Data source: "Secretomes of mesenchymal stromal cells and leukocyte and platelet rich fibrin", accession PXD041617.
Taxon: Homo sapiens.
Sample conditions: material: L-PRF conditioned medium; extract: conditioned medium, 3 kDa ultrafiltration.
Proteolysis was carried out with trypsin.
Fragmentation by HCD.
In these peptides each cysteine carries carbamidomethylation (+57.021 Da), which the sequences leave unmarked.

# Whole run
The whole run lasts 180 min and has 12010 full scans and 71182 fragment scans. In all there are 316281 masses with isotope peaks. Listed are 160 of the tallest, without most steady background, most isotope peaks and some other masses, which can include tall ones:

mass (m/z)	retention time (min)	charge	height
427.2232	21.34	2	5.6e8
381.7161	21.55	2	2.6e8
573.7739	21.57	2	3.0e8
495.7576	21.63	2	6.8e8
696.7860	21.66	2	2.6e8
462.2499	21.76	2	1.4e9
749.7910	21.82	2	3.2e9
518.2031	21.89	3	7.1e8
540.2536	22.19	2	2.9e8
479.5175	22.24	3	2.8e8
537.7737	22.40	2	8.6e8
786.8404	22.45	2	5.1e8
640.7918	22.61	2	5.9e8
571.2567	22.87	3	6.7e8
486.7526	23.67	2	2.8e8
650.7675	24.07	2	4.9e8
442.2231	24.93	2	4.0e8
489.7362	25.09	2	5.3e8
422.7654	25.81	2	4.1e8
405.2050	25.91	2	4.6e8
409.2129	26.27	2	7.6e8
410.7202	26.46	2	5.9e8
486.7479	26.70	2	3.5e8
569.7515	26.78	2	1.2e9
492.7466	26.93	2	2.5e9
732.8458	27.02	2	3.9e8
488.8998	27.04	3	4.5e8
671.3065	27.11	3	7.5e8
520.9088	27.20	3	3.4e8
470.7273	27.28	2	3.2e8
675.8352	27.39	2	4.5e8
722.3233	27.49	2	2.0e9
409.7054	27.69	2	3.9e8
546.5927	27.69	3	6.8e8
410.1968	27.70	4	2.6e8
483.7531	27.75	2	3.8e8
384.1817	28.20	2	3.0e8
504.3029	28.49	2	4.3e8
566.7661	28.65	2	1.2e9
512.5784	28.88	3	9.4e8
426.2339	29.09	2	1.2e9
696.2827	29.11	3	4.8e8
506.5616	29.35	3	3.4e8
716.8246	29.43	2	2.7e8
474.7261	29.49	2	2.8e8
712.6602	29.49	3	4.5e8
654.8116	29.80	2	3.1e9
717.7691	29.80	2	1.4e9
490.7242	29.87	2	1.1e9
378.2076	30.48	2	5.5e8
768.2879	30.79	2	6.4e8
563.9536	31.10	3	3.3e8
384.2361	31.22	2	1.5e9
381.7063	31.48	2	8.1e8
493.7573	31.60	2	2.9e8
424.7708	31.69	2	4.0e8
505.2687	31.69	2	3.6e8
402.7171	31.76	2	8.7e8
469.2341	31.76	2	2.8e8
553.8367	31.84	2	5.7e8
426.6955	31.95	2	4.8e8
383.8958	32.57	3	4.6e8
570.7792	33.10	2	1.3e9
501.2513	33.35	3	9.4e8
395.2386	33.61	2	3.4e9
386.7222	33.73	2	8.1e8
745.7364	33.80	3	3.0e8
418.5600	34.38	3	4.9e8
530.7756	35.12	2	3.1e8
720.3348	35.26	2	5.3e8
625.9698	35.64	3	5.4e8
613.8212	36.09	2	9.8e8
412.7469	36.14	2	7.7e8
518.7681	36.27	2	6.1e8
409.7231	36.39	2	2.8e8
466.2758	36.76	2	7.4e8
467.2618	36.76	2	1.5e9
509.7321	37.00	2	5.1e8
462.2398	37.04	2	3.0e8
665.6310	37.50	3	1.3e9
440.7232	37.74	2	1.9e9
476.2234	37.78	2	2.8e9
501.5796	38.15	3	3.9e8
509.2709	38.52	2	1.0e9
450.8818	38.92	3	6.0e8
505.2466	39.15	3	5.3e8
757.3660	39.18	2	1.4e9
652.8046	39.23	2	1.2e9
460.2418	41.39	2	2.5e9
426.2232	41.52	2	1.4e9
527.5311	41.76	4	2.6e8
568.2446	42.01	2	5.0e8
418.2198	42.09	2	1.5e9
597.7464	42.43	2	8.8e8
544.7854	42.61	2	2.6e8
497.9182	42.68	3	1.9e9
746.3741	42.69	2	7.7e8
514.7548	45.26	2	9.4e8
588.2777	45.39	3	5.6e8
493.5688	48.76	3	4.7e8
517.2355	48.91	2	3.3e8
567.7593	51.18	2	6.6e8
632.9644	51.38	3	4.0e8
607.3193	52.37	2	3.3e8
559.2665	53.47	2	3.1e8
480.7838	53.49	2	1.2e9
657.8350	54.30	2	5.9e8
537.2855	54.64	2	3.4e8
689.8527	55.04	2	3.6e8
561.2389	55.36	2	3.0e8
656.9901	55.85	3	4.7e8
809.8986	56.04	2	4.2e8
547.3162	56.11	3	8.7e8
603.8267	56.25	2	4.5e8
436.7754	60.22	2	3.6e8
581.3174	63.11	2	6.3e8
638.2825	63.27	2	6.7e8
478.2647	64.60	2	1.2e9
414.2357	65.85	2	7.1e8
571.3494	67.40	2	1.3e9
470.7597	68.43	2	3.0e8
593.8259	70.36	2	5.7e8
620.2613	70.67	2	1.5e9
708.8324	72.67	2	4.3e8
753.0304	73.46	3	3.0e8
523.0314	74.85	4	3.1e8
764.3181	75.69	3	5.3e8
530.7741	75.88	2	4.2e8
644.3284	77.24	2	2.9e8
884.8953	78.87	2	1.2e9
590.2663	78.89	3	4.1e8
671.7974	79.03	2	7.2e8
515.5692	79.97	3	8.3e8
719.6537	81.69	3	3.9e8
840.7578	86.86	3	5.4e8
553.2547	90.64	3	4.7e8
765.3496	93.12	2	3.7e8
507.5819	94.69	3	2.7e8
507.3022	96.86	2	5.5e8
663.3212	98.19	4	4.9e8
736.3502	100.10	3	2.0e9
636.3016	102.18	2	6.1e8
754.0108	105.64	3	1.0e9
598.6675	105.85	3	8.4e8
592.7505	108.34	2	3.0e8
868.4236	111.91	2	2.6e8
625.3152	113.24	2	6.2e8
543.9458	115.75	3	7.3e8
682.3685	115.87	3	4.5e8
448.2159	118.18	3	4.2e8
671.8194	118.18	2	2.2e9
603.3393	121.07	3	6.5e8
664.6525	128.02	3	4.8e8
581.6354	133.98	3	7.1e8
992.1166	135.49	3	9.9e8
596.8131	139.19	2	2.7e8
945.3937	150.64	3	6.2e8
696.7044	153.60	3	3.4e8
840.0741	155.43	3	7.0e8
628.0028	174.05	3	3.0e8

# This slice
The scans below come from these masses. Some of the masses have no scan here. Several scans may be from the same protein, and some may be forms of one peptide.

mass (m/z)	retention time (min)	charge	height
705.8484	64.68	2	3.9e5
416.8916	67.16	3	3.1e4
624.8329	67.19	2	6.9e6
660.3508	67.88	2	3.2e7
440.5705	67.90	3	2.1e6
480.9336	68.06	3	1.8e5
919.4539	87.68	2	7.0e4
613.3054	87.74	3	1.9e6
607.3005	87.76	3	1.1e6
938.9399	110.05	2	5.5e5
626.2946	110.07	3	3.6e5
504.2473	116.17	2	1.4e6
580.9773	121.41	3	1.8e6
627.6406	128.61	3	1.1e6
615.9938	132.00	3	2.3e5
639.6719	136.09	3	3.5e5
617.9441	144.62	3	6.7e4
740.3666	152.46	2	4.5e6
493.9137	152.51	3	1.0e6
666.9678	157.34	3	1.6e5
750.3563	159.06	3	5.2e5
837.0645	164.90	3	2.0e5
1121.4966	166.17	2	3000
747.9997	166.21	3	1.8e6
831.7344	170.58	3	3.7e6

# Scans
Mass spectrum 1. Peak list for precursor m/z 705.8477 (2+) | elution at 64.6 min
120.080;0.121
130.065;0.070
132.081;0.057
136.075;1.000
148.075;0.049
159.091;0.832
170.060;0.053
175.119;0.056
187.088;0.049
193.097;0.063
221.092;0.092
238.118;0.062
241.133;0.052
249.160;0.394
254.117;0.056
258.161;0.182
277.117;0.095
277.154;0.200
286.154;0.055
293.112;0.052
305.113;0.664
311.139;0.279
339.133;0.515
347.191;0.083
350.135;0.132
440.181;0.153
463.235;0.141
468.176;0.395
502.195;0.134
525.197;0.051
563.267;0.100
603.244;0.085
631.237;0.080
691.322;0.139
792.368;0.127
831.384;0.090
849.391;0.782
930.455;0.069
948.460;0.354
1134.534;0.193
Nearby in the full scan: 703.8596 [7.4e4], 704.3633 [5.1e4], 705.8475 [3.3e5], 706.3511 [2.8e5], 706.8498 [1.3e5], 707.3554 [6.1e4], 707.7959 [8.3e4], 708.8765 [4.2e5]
Proposed peptide: YLWVGTGASEAEK (near certain)
Protein: Gelsolin (GSN, P06396)
Peaks accounted for: {"imm Y": 136.075, "imm W": 159.091, "a2+": 249.160, "WV-CO internal": 258.161, "b2+": 277.154, "WV internal": 286.154, "y3+": 347.191, "b3+": 463.235, "y5+": 563.267, "y7+": 691.322, "y8+": 792.368, "y9-H2O+": 831.384, "y9+": 849.391, "y10-H2O+": 930.455, "y10+": 948.460, "y11+": 1134.534}

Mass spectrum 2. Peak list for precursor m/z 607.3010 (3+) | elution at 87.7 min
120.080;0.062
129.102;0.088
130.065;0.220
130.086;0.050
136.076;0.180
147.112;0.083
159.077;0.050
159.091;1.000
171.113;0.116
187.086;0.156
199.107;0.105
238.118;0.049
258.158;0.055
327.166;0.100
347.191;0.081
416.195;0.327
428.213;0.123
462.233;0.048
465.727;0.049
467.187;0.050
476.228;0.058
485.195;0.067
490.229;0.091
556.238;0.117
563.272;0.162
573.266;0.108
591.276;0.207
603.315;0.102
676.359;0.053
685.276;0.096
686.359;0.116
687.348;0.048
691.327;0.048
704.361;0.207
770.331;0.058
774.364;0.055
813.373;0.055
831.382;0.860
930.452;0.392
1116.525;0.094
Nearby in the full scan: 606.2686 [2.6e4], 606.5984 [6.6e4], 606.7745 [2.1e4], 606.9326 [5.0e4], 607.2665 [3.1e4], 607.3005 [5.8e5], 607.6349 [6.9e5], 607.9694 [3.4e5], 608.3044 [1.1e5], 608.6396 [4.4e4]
Compared with scan 1, this peptide measures about 409.20 Da heavier. Recurring here: scan 1's y3+, y5+ and y7+.
Proposed peptide: TPSAAYLWVGT[Dehydrated]GASEAEK (very likely)
Protein: Gelsolin (GSN, P06396)
Peaks accounted for: {"y1-H2O+": 129.102, "y1-NH3+": 130.086, "imm Y": 136.076, "y1+": 147.112, "SA internal": 159.077, "imm W": 159.091, "a2+": 171.113, "b2+": 199.107, "PSAA internal": 327.166, "y3+": 347.191, "y9++": 416.195, "b5+": 428.213, "y10++": 465.727, "y4+": 476.228, "PSAAY internal": 490.229, "y5+": 563.272, "b6-H2O+": 573.266, "b6+": 591.276, "PSAAYL internal": 603.315, "b7-H2O+": 686.359, "y7+": 691.327, "b7+": 704.361, "y8+": 774.364, "y9-H2O+": 813.373, "y9+": 831.382, "y10+": 930.452, "y11+": 1116.525}

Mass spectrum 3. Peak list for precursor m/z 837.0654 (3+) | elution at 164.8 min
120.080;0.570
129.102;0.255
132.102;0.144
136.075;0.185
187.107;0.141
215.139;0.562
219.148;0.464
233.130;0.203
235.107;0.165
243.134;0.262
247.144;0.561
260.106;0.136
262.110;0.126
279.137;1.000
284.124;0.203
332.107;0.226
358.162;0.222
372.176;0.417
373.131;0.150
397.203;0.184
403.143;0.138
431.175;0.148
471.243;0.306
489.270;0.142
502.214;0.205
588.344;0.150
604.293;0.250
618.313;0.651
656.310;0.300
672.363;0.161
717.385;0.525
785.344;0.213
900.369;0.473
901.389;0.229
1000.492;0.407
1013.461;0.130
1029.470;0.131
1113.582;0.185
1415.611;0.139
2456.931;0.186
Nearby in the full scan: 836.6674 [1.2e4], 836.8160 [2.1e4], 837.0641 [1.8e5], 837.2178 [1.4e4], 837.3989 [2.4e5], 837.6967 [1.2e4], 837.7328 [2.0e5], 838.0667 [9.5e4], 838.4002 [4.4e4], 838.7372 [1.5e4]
Proposed peptide: FVIEEVPGELMQEDLATDDVM[Oxidation]L (very likely)
Protein: Gelsolin (GSN, P06396)
Peaks accounted for: {"imm F": 120.080, "y1+": 132.102, "y2-CH4SO+": 215.139, "a2+": 219.148, "IE internal": 243.134, "b2+": 247.144, "MQ internal": 260.106, "y2+": 279.137, "PGE internal": 284.124, "TDD internal": 332.107, "EEV internal": 358.162, "IEE internal": 372.176, "ATDD internal": 403.143, "TDDV internal": 431.175, "VIEE internal": 471.243, "b4+": 489.270, "b5+": 618.313, "PGELMQ internal": 656.310, "b6+": 717.385, "b9+": 1000.492, "b10+": 1113.582}

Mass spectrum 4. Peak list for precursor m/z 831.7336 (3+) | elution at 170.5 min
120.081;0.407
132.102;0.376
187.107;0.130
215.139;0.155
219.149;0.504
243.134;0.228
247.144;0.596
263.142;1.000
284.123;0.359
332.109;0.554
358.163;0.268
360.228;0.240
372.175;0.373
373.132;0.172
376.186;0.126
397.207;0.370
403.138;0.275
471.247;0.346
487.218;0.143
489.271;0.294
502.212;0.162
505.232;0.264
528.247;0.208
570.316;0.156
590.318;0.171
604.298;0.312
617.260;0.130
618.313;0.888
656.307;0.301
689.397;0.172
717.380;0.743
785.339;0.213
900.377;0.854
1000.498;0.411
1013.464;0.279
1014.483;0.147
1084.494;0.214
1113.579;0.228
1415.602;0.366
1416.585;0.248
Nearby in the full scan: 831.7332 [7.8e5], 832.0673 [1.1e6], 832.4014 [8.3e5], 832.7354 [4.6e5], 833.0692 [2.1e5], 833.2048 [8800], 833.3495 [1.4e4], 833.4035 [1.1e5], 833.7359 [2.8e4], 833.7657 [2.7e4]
Relative to scan 3, the neutral mass is about 16.00 Da lighter. Recurring here: scan 3's b2+, b4+, b5+, b6+, b9+, b10+ and y1+. Shifted by that mass: that scan's y2+ to 263.142.
Proposed peptide: FVIEEVPGELMQEDLATDDVML (very likely)
Protein: Gelsolin (GSN, P06396)
Peaks accounted for: {"imm F": 120.081, "y1+": 132.102, "IE-CO internal": 215.139, "a2+": 219.149, "IE internal": 243.134, "b2+": 247.144, "y2+": 263.142, "PGE internal": 284.123, "TDD internal": 332.109, "EEV internal": 358.163, "b3+": 360.228, "IEE internal": 372.175, "PGEL internal": 397.207, "VIEE internal": 471.247, "b4+": 489.271, "PGELM internal": 528.247, "a5+": 590.318, "b5+": 618.313, "PGELMQ internal": 656.307, "b6+": 717.380, "b9+": 1000.498, "b10+": 1113.579}

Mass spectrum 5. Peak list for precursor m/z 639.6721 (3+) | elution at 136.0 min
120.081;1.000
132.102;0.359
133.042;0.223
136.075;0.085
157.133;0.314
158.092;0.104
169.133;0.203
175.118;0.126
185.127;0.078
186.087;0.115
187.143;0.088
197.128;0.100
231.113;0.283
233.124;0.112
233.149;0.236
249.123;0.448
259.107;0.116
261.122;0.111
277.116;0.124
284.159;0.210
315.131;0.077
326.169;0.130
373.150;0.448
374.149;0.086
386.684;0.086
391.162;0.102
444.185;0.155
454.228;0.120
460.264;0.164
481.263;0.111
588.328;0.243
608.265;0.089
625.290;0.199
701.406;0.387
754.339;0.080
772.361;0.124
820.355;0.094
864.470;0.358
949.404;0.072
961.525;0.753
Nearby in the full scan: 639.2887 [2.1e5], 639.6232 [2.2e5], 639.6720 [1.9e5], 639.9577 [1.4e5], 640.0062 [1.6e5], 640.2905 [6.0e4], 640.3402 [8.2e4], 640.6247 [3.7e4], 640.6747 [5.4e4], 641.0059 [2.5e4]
Proposed peptide: ALPVEQGNFPYLQWVR (very likely)
Protein: Protein CutA (CUTA, O60888)
Peaks accounted for: {"imm F": 120.081, "imm Y": 136.075, "a2+": 157.133, "y1-NH3+": 158.092, "PV-CO internal": 169.133, "y1+": 175.118, "b2+": 185.127, "QG internal": 186.087, "PV internal": 197.128, "PY internal": 261.122, "EQG internal": 315.131, "PVE internal": 326.169, "PVEQ internal": 454.228, "y3+": 460.264, "y7++": 481.263, "y4+": 588.328, "PVEQGN internal": 625.290, "y5+": 701.406, "y6+": 864.470, "y7+": 961.525}

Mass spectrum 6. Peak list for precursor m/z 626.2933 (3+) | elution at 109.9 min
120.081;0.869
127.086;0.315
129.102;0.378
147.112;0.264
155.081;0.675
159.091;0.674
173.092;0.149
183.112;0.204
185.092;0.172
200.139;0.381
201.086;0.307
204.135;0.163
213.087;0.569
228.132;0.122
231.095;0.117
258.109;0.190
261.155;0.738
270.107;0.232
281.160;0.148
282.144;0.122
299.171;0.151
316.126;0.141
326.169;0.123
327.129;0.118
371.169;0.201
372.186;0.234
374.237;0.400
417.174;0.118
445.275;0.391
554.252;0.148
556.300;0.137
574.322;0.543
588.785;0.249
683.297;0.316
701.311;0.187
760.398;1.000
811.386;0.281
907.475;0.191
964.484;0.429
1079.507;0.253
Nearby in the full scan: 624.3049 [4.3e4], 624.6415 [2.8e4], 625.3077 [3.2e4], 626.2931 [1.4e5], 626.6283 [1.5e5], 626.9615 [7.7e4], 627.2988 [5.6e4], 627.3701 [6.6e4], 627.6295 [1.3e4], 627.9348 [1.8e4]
Proposed peptide: QVAEGSEPDGFWEALGGK (near certain)
Protein: Gelsolin (GSN, P06396)
Peaks accounted for: {"imm F": 120.081, "y1-H2O+": 129.102, "y1+": 147.112, "imm W": 159.091, "AE-CO internal": 173.092, "PD-CO internal": 185.092, "a2+": 200.139, "AE internal": 201.086, "y2+": 204.135, "PD internal": 213.087, "b2+": 228.132, "AEG internal": 258.109, "y3+": 261.155, "PDG internal": 270.107, "b3-H2O+": 281.160, "b3-NH3+": 282.144, "b3+": 299.171, "WE internal": 316.126, "y7-NH3++": 372.186, "y4+": 374.237, "PDGF internal": 417.174, "y5+": 445.275, "b6-H2O+": 554.252, "y6-H2O+": 556.300, "y6+": 574.322, "y11++": 588.785, "b7-H2O+": 683.297, "b7+": 701.311, "y7+": 760.398, "y8+": 907.475, "y9+": 964.484, "y10+": 1079.507}

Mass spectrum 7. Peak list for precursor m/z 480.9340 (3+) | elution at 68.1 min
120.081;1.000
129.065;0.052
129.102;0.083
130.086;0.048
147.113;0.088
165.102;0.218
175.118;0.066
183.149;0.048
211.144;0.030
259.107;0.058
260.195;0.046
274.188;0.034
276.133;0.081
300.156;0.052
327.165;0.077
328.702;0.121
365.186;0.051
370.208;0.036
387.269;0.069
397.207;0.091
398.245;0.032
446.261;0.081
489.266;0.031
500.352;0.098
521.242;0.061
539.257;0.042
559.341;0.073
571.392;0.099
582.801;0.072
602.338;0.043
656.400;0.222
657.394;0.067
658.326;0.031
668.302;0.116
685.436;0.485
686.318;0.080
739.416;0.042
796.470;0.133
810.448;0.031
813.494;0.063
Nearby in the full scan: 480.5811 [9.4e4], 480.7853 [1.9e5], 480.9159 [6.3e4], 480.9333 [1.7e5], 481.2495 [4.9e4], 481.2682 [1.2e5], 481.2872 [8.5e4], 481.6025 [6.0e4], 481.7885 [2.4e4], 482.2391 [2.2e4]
Proposed peptide: NLHSSFVPLGELK (near certain)
Protein: Pro-epidermal growth factor (EGF, P01133)
Peaks accounted for: {"imm F": 120.081, "y1-H2O+": 129.102, "y1-NH3+": 130.086, "y1+": 147.113, "PL-CO internal": 183.149, "PL internal": 211.144, "y2+": 260.195, "LGE internal": 300.156, "y6++": 328.702, "b3+": 365.186, "PLGE internal": 397.207, "y4+": 446.261, "b9-H2O++": 489.266, "b5-H2O+": 521.242, "b5+": 539.257, "y5+": 559.341, "y6+": 656.400, "a6+": 658.326, "b6-H2O+": 668.302, "b6+": 686.318}

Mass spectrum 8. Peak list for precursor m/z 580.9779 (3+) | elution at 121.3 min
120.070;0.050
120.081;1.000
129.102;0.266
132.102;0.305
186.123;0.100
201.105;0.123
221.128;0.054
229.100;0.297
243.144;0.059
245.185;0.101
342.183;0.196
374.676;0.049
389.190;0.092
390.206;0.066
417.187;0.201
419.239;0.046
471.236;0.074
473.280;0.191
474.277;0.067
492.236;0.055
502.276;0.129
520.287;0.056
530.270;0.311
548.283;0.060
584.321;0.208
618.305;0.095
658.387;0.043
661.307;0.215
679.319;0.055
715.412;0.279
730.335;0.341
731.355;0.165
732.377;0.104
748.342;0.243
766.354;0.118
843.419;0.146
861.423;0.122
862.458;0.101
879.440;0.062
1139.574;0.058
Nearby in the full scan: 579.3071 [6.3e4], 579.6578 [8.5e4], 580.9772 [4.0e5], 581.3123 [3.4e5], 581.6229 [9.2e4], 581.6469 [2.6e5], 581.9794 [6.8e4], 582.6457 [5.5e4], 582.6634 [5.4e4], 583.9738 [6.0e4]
Proposed peptide: EPAHLMSLFGGKPMII (near certain)
Protein: Gelsolin (GSN, P06396)
Peaks accounted for: {"imm F": 120.081, "y1+": 132.102, "GK internal": 186.123, "PM-CO internal": 201.105, "PM internal": 229.100, "GGK internal": 243.144, "y2+": 245.185, "PMI internal": 342.183, "b7-H2O++": 374.676, "b4-H2O+": 417.187, "PAHL internal": 419.239, "y4+": 473.280, "a5+": 520.287, "b5-H2O+": 530.270, "b5+": 548.283, "y6+": 658.387, "b6-H2O+": 661.307, "b6+": 679.319, "y7+": 715.412, "b7-H2O+": 748.342, "b7+": 766.354, "b8-H2O+": 861.423, "b8+": 879.440}

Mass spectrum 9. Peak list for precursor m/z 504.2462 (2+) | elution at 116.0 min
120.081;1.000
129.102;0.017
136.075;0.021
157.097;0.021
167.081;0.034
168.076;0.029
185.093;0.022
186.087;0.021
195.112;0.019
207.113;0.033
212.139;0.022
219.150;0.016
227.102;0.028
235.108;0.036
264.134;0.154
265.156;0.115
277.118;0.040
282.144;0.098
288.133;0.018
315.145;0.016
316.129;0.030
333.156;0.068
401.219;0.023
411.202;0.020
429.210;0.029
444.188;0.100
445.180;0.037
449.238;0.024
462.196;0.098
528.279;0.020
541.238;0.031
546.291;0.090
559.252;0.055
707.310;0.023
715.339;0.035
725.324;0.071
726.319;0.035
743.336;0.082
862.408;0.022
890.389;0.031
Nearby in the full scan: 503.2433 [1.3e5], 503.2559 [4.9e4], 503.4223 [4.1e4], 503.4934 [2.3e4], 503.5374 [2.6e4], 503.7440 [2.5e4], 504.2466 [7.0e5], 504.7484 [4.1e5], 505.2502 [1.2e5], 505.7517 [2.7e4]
Proposed peptide: QGFEPPSFV (near certain)
Protein: Gelsolin (GSN, P06396)
Peaks accounted for: {"imm F": 120.081, "PS-CO internal": 157.097, "PS-H2O internal": 167.081, "b2-H2O+": 168.076, "PS internal": 185.093, "b2+": 186.087, "PP internal": 195.112, "SF-CO internal": 207.113, "EP internal": 227.102, "SF internal": 235.108, "PPS-H2O internal": 264.134, "y2+": 265.156, "FE internal": 277.118, "PPS internal": 282.144, "b3-H2O+": 315.145, "b3-NH3+": 316.129, "b3+": 333.156, "PPSF internal": 429.210, "b4-H2O+": 444.188, "y4+": 449.238, "b4+": 462.196, "y5-H2O+": 528.279, "b5-H2O+": 541.238, "y5+": 546.291, "b5+": 559.252, "a7+": 715.339, "b7-H2O+": 725.324, "b7+": 743.336}

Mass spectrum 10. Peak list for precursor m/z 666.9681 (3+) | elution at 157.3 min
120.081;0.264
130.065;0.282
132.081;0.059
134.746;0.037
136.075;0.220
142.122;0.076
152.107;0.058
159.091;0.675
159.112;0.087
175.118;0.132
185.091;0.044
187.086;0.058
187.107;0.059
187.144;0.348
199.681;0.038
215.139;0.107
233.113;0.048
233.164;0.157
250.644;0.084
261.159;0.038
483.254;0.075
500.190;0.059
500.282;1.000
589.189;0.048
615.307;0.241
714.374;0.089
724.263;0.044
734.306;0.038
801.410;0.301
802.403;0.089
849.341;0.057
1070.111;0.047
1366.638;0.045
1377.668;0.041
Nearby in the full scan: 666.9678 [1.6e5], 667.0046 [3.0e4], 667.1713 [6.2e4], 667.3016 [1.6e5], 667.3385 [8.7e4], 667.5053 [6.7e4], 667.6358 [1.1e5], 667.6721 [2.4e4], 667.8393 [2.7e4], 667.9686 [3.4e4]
Proposed peptide: FLGWDDDYWSVDPLDR (near certain)
Protein: Gelsolin (GSN, P06396)
Peaks accounted for: {"imm F": 120.081, "imm Y": 136.075, "imm W": 159.091, "SV-CO internal": 159.112, "y1+": 175.118, "SV internal": 187.107, "a2+": 233.164, "y4++": 250.644, "b2+": 261.159, "y4-NH3+": 483.254, "y4+": 500.282, "y5+": 615.307, "y6+": 714.374, "b6+": 734.306, "y7+": 801.410, "b7+": 849.341}

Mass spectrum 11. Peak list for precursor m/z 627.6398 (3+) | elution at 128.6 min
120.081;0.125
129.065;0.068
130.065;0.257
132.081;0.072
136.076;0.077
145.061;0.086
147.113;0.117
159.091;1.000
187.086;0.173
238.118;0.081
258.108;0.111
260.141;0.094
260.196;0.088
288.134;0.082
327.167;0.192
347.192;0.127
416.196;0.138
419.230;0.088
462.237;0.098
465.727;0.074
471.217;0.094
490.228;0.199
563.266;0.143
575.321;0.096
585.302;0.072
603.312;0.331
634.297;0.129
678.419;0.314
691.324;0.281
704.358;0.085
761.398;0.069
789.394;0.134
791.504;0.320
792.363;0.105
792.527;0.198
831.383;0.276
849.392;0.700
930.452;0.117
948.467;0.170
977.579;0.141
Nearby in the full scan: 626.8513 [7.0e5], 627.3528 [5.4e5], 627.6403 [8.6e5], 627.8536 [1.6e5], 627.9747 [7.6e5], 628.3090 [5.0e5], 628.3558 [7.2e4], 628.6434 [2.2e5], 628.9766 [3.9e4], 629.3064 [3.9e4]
Compared with scan 2, this peptide measures about 61.02 Da heavier. Recurring here: that scan's y1+, y3+, y5+ and y7+.
Proposed peptide: [Carbamyl]-TPSAAYLWVGTGASEAEK (very likely)
Protein: Gelsolin (GSN, P06396)
Peaks accounted for: {"GA internal": 129.065, "imm Y": 136.076, "b1+": 145.061, "y1+": 147.113, "imm W": 159.091, "PSAA internal": 327.167, "y3+": 347.192, "y9-H2O++": 416.196, "AAYL internal": 419.230, "y10-H2O++": 465.727, "b5+": 471.217, "PSAAY internal": 490.228, "y5+": 563.266, "PSAAYL internal": 603.312, "y6+": 634.297, "y7+": 691.324, "y8+": 792.363, "y9-H2O+": 831.383, "y9+": 849.392, "y10-H2O+": 930.452, "y10+": 948.467}

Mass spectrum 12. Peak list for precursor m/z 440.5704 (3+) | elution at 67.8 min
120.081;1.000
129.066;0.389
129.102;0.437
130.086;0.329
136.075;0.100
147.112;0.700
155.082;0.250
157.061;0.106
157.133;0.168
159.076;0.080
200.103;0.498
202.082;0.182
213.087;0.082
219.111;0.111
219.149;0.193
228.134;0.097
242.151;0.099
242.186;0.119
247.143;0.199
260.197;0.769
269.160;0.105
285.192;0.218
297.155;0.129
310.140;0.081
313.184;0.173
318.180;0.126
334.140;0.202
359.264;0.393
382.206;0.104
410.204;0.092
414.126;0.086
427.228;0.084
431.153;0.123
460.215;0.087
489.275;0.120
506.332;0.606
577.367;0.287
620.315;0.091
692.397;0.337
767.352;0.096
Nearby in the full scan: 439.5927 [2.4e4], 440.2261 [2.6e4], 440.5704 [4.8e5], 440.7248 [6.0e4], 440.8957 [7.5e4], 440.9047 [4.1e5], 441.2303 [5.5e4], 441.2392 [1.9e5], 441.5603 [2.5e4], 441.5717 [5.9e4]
Proposed peptide: AGALNSNDAFVLK (near certain)
Protein: Gelsolin (GSN, P06396)
Peaks accounted for: {"imm F": 120.081, "b2+": 129.066, "y1-H2O+": 129.102, "y1-NH3+": 130.086, "y1+": 147.112, "b3+": 200.103, "NS internal": 202.082, "AF internal": 219.111, "FV-CO internal": 219.149, "LN internal": 228.134, "GAL internal": 242.151, "y2-H2O+": 242.186, "FV internal": 247.143, "y2+": 260.197, "a4+": 285.192, "b4+": 313.184, "AFV internal": 318.180, "DAF internal": 334.140, "y3+": 359.264, "b5-NH3+": 410.204, "b5+": 427.228, "NSND internal": 431.153, "y4+": 506.332, "y5+": 577.367, "y6+": 692.397}

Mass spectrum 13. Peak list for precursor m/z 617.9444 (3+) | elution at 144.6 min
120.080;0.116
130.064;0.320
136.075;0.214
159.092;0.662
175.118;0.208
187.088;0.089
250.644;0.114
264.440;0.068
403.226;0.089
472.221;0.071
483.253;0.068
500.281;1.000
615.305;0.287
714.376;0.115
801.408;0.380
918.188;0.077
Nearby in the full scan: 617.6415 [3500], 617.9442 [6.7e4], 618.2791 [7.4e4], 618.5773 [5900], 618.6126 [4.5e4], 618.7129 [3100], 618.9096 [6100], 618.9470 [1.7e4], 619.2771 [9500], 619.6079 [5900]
Compared with scan 10, this peptide measures about 147.07 Da lighter. Shared peaks include scan 10's y1+, y4+, y4++, y5+, y6+ and y7+.
Proposed peptide: LGWDDDYWSVDPLDR (near certain)
Protein: Gelsolin (GSN, P06396)
Peaks accounted for: {"imm Y": 136.075, "imm W": 159.092, "y1+": 175.118, "y4++": 250.644, "y3+": 403.226, "b4+": 472.221, "y4-NH3+": 483.253, "y4+": 500.281, "y5+": 615.305, "y6+": 714.376, "y7+": 801.408}

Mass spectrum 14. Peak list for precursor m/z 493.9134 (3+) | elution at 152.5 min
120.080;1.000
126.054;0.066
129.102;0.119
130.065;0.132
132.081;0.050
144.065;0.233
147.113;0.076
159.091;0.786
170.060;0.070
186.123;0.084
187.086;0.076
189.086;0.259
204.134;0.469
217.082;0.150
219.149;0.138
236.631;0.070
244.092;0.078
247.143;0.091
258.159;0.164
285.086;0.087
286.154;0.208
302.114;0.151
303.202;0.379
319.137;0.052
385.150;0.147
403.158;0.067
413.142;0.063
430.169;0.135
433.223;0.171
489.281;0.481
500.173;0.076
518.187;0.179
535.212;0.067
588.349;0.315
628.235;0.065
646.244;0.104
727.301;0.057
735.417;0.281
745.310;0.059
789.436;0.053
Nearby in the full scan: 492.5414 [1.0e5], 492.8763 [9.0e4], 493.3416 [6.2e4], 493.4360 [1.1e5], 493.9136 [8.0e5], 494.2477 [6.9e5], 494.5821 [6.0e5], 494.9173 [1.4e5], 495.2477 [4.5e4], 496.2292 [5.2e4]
Proposed peptide: DTWDQVFVWVGK (near certain)
Protein: Gelsolin (GSN, P06396)
Peaks accounted for: {"imm F": 120.080, "y1-H2O+": 129.102, "y1+": 147.113, "imm W": 159.091, "y2-H2O+": 186.123, "a2+": 189.086, "y2+": 204.134, "b2+": 217.082, "VF-CO internal": 219.149, "y4-NH3++": 236.631, "DQ internal": 244.092, "VF internal": 247.143, "VW-CO internal": 258.159, "VW internal": 286.154, "WD internal": 302.114, "y3+": 303.202, "b3-H2O+": 385.150, "b3+": 403.158, "WDQ internal": 430.169, "FVW internal": 433.223, "y4+": 489.281, "b4-H2O+": 500.173, "b4+": 518.187, "y5+": 588.349, "b5-H2O+": 628.235, "b5+": 646.244, "b6-H2O+": 727.301, "y6+": 735.417, "b6+": 745.310}

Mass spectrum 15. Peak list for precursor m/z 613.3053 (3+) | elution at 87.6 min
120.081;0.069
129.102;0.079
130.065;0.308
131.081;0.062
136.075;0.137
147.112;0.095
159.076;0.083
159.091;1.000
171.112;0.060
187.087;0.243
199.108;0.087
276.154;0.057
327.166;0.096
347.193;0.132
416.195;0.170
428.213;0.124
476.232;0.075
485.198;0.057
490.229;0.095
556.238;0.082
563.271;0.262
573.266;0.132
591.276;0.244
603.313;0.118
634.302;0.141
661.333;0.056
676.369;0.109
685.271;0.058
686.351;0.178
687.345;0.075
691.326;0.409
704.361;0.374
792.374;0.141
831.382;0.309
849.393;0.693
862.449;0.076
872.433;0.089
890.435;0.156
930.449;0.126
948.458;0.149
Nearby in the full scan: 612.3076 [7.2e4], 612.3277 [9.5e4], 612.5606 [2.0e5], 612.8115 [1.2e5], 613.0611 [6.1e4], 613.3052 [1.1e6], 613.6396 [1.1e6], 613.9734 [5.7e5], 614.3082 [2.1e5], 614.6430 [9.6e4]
Compared with scan 2, the neutral mass is about 18.01 Da heavier. Recurring here: scan 2's b5+, b6+, b7+, y1+, y3+, y4+, y5+ and y7+. Moved by the same mass: that scan's y8+ to 792.374, y9+ to 849.393, y10+ to 948.458.
Proposed peptide: TPSAAYLWVGTGASEAEK (near certain)
Protein: Gelsolin (GSN, P06396)
Peaks accounted for: {"y1-H2O+": 129.102, "SA-CO internal": 131.081, "imm Y": 136.075, "y1+": 147.112, "SA internal": 159.076, "imm W": 159.091, "a2+": 171.112, "b2+": 199.108, "y2+": 276.154, "PSAA internal": 327.166, "y3+": 347.193, "y9-H2O++": 416.195, "b5+": 428.213, "y4+": 476.232, "PSAAY internal": 490.229, "y5+": 563.271, "b6-H2O+": 573.266, "b6+": 591.276, "PSAAYL internal": 603.313, "y6+": 634.302, "a7+": 676.369, "b7-H2O+": 686.351, "y7+": 691.326, "b7+": 704.361, "y8+": 792.374, "y9-H2O+": 831.382, "y9+": 849.393, "a8+": 862.449, "b8-H2O+": 872.433, "b8+": 890.435, "y10-H2O+": 930.449, "y10+": 948.458}

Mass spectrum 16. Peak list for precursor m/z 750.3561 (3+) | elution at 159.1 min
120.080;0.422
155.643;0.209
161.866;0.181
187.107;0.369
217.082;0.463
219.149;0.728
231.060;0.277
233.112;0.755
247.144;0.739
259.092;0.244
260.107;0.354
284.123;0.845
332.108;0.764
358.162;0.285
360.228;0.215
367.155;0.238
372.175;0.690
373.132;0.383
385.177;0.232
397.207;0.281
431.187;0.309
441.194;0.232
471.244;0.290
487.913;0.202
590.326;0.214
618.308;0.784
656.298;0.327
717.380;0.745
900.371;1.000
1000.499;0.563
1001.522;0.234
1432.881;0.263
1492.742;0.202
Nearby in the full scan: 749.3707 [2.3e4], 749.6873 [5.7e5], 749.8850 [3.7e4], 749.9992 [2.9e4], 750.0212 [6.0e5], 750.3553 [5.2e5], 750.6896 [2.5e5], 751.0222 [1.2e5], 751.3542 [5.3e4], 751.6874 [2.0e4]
Compared with scan 4, the neutral mass is about 244.13 Da lighter. Recurring here: scan 4's b2+, b3+, b5+, b6+ and b9+.
Proposed peptide: FVIEEVPGELMQEDLATDDV (very likely)
Protein: Gelsolin (GSN, P06396)
Peaks accounted for: {"imm F": 120.080, "a2+": 219.149, "y2+": 233.112, "b2+": 247.144, "PGE internal": 284.123, "TDD internal": 332.108, "EEV internal": 358.162, "b3+": 360.228, "IEE internal": 372.175, "QED internal": 373.132, "PGEL internal": 397.207, "VIEE internal": 471.244, "b5+": 618.308, "b6+": 717.380, "b9+": 1000.499}

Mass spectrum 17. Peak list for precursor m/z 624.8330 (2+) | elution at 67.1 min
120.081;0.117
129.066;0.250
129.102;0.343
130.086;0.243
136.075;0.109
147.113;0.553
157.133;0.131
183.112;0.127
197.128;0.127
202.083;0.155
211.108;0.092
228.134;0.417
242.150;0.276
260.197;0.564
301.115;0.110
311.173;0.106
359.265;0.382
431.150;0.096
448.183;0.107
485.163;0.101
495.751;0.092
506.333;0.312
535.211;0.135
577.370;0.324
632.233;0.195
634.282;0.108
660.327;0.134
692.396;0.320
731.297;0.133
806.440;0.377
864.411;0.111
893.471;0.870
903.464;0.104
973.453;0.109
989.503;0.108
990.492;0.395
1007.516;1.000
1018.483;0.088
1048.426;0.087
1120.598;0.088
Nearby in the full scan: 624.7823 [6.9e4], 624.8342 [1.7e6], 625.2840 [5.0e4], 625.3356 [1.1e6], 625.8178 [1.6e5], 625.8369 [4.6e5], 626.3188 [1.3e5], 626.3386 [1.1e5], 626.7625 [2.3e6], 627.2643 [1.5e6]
Compared with scan 12, this peptide measures about 71.04 Da lighter. Recurring here: that scan's y1+, y2+, y3+, y4+, y5+ and y6+. Shifted by that mass: scan 12's b3+ to 129.066 (b2+ here), b4+ to 242.150 (b3+ here).
Proposed peptide: GALNSNDAFVLK (near certain)
Protein: Gelsolin (GSN, P06396)
Peaks accounted for: {"imm F": 120.081, "b2+": 129.066, "y1-H2O+": 129.102, "y1-NH3+": 130.086, "y1+": 147.113, "NS internal": 202.083, "LN internal": 228.134, "b3+": 242.150, "y2+": 260.197, "NDA internal": 301.115, "y3+": 359.265, "NSND internal": 431.150, "NDAF internal": 448.183, "y9-NH3++": 495.751, "y4+": 506.333, "y5+": 577.370, "y6+": 692.396, "y7+": 806.440, "y8+": 893.471, "y9-H2O+": 989.503, "y9-NH3+": 990.492, "y9+": 1007.516, "y10+": 1120.598}

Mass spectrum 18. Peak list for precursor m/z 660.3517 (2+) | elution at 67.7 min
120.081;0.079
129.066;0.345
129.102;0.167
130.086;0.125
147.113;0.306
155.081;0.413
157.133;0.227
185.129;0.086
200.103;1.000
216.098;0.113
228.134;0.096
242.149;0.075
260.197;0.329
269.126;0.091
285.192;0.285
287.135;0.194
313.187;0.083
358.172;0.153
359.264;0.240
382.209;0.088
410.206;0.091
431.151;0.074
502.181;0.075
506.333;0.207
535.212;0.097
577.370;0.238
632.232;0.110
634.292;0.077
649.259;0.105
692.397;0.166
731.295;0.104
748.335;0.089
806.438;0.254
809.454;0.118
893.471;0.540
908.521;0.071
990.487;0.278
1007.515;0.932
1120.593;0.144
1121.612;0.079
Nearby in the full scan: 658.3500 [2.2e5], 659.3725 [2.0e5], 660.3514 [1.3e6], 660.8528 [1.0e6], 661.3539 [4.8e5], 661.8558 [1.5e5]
Same neutral mass as scan 12, at another charge and at about the same time. Shared peaks include scan 12's b3+, b4+, y1+, y2+, y3+, y4+, y5+ and y6+.
Proposed peptide: AGALNSNDAFVLK (near certain)
Protein: Gelsolin (GSN, P06396)
Peaks accounted for: {"imm F": 120.081, "b2+": 129.066, "y1-H2O+": 129.102, "y1-NH3+": 130.086, "y1+": 147.113, "AL-CO internal": 157.133, "AL internal": 185.129, "b3+": 200.103, "LN internal": 228.134, "GAL internal": 242.149, "y2+": 260.197, "a4+": 285.192, "b4+": 313.187, "y3+": 359.264, "b5-NH3+": 410.206, "NSND internal": 431.151, "y4+": 506.333, "y5+": 577.370, "y6+": 692.397, "y7+": 806.438, "y8+": 893.471, "y9-NH3+": 990.487, "y9+": 1007.515, "y10+": 1120.593}

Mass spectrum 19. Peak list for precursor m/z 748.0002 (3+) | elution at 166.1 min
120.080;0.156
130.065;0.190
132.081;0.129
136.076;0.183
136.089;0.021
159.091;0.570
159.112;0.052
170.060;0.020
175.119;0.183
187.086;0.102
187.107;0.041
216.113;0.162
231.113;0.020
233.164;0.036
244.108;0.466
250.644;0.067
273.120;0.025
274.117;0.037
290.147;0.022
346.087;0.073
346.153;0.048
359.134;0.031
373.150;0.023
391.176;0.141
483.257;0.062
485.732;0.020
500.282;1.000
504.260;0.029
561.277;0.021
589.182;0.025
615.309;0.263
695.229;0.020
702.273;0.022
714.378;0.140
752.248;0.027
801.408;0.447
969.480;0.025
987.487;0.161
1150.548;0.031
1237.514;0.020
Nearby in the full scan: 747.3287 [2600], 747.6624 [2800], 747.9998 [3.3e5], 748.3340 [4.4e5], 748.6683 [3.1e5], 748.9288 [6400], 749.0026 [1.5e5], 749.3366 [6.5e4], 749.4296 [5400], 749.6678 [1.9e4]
Compared with scan 10, the neutral mass is about 243.10 Da heavier. The peaks in common include that scan's y1+, y4+, y4++, y5+, y6+ and y7+. Shifted by that mass: scan 10's b2+ to 504.260 (b4+ here).
Proposed peptide: GWFLGWDDDYWSVDPLDR (near certain)
Protein: Gelsolin (GSN, P06396)
Peaks accounted for: {"imm F": 120.080, "imm Y": 136.076, "imm W": 159.091, "SV-CO internal": 159.112, "y1+": 175.119, "SV internal": 187.107, "a2+": 216.113, "b2+": 244.108, "y4++": 250.644, "y2-NH3+": 273.120, "WS internal": 274.117, "y2+": 290.147, "DDD internal": 346.087, "GWD internal": 359.134, "b3+": 391.176, "y4-NH3+": 483.257, "y8-NH3++": 485.732, "y4+": 500.282, "b4+": 504.260, "b5+": 561.277, "y5+": 615.309, "y6+": 714.378, "y7+": 801.408, "y8-H2O+": 969.480, "y8+": 987.487, "y9+": 1150.548}

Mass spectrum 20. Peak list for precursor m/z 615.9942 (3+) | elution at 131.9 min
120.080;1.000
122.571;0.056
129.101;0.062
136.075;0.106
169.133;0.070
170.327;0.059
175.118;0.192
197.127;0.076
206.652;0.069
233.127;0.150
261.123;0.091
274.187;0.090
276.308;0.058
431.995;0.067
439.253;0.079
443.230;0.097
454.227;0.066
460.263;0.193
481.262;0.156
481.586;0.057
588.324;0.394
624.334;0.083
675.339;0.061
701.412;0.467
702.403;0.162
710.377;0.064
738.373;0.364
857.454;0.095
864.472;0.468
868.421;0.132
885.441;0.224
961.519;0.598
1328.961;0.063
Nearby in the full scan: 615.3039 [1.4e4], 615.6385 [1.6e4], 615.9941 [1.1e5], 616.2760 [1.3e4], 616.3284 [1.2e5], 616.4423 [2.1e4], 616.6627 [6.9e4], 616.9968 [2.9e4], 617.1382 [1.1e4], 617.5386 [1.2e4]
Against scan 5, this peptide measures about 71.03 Da lighter. Recurring here: that scan's y1+, y3+, y4+, y5+, y6+, y7+ and y7++.
Proposed peptide: LPVEQGNFPYLQWVR (near certain)
Protein: Protein CutA (CUTA, O60888)
Peaks accounted for: {"imm F": 120.080, "imm Y": 136.075, "PV-CO internal": 169.133, "y1+": 175.118, "PV internal": 197.127, "PY-CO internal": 233.127, "PY internal": 261.123, "y2+": 274.187, "b4+": 439.253, "PVEQ internal": 454.227, "y3+": 460.263, "y7++": 481.262, "y4+": 588.324, "b6+": 624.334, "y5+": 701.412, "a7+": 710.377, "b7+": 738.373, "y6+": 864.472, "b8-NH3+": 868.421, "b8+": 885.441, "y7+": 961.519}

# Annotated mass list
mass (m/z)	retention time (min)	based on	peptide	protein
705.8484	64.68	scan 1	YLWVGTGASEAEK	GSN
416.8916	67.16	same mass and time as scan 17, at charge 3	GALNSNDAFVLK	GSN
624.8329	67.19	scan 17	GALNSNDAFVLK	GSN
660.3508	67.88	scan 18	AGALNSNDAFVLK	GSN
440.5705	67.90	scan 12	AGALNSNDAFVLK	GSN
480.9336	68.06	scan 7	NLHSSFVPLGELK	EGF
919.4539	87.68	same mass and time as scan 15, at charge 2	TPSAAYLWVGTGASEAEK	GSN
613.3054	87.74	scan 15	TPSAAYLWVGTGASEAEK	GSN
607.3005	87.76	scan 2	TPSAAYLWVGT[Dehydrated]GASEAEK	GSN
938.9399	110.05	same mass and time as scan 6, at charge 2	QVAEGSEPDGFWEALGGK	GSN
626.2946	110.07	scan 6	QVAEGSEPDGFWEALGGK	GSN
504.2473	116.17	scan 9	QGFEPPSFV	GSN
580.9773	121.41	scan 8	EPAHLMSLFGGKPMII	GSN
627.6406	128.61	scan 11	[Carbamyl]-TPSAAYLWVGTGASEAEK	GSN
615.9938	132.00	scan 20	LPVEQGNFPYLQWVR	CUTA
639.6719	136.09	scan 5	ALPVEQGNFPYLQWVR	CUTA
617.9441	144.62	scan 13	LGWDDDYWSVDPLDR	GSN
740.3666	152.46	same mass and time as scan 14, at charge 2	DTWDQVFVWVGK	GSN
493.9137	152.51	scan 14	DTWDQVFVWVGK	GSN
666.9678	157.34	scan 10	FLGWDDDYWSVDPLDR	GSN
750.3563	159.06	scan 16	FVIEEVPGELMQEDLATDDV	GSN
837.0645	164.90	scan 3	FVIEEVPGELMQEDLATDDVM[Oxidation]L	GSN
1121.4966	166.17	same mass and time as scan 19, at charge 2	GWFLGWDDDYWSVDPLDR	GSN
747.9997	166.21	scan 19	GWFLGWDDDYWSVDPLDR	GSN
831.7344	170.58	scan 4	FVIEEVPGELMQEDLATDDVML	GSN

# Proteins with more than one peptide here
- Scans 1, 2, 3, 4, 6, 8, 9, 10, 11, 12, 13, 14, 15, 16, 17, 18 and 19: 13 peptides of Gelsolin (GSN, P06396). These scans cover residues 531-546, 585-615, 631-648, 679-700, 702-713 and 749-775 of its 782 residues.
- Scans 5 and 20: 2 peptides of Protein CutA (CUTA, O60888). These scans cover residues 150-165 of its 179 residues.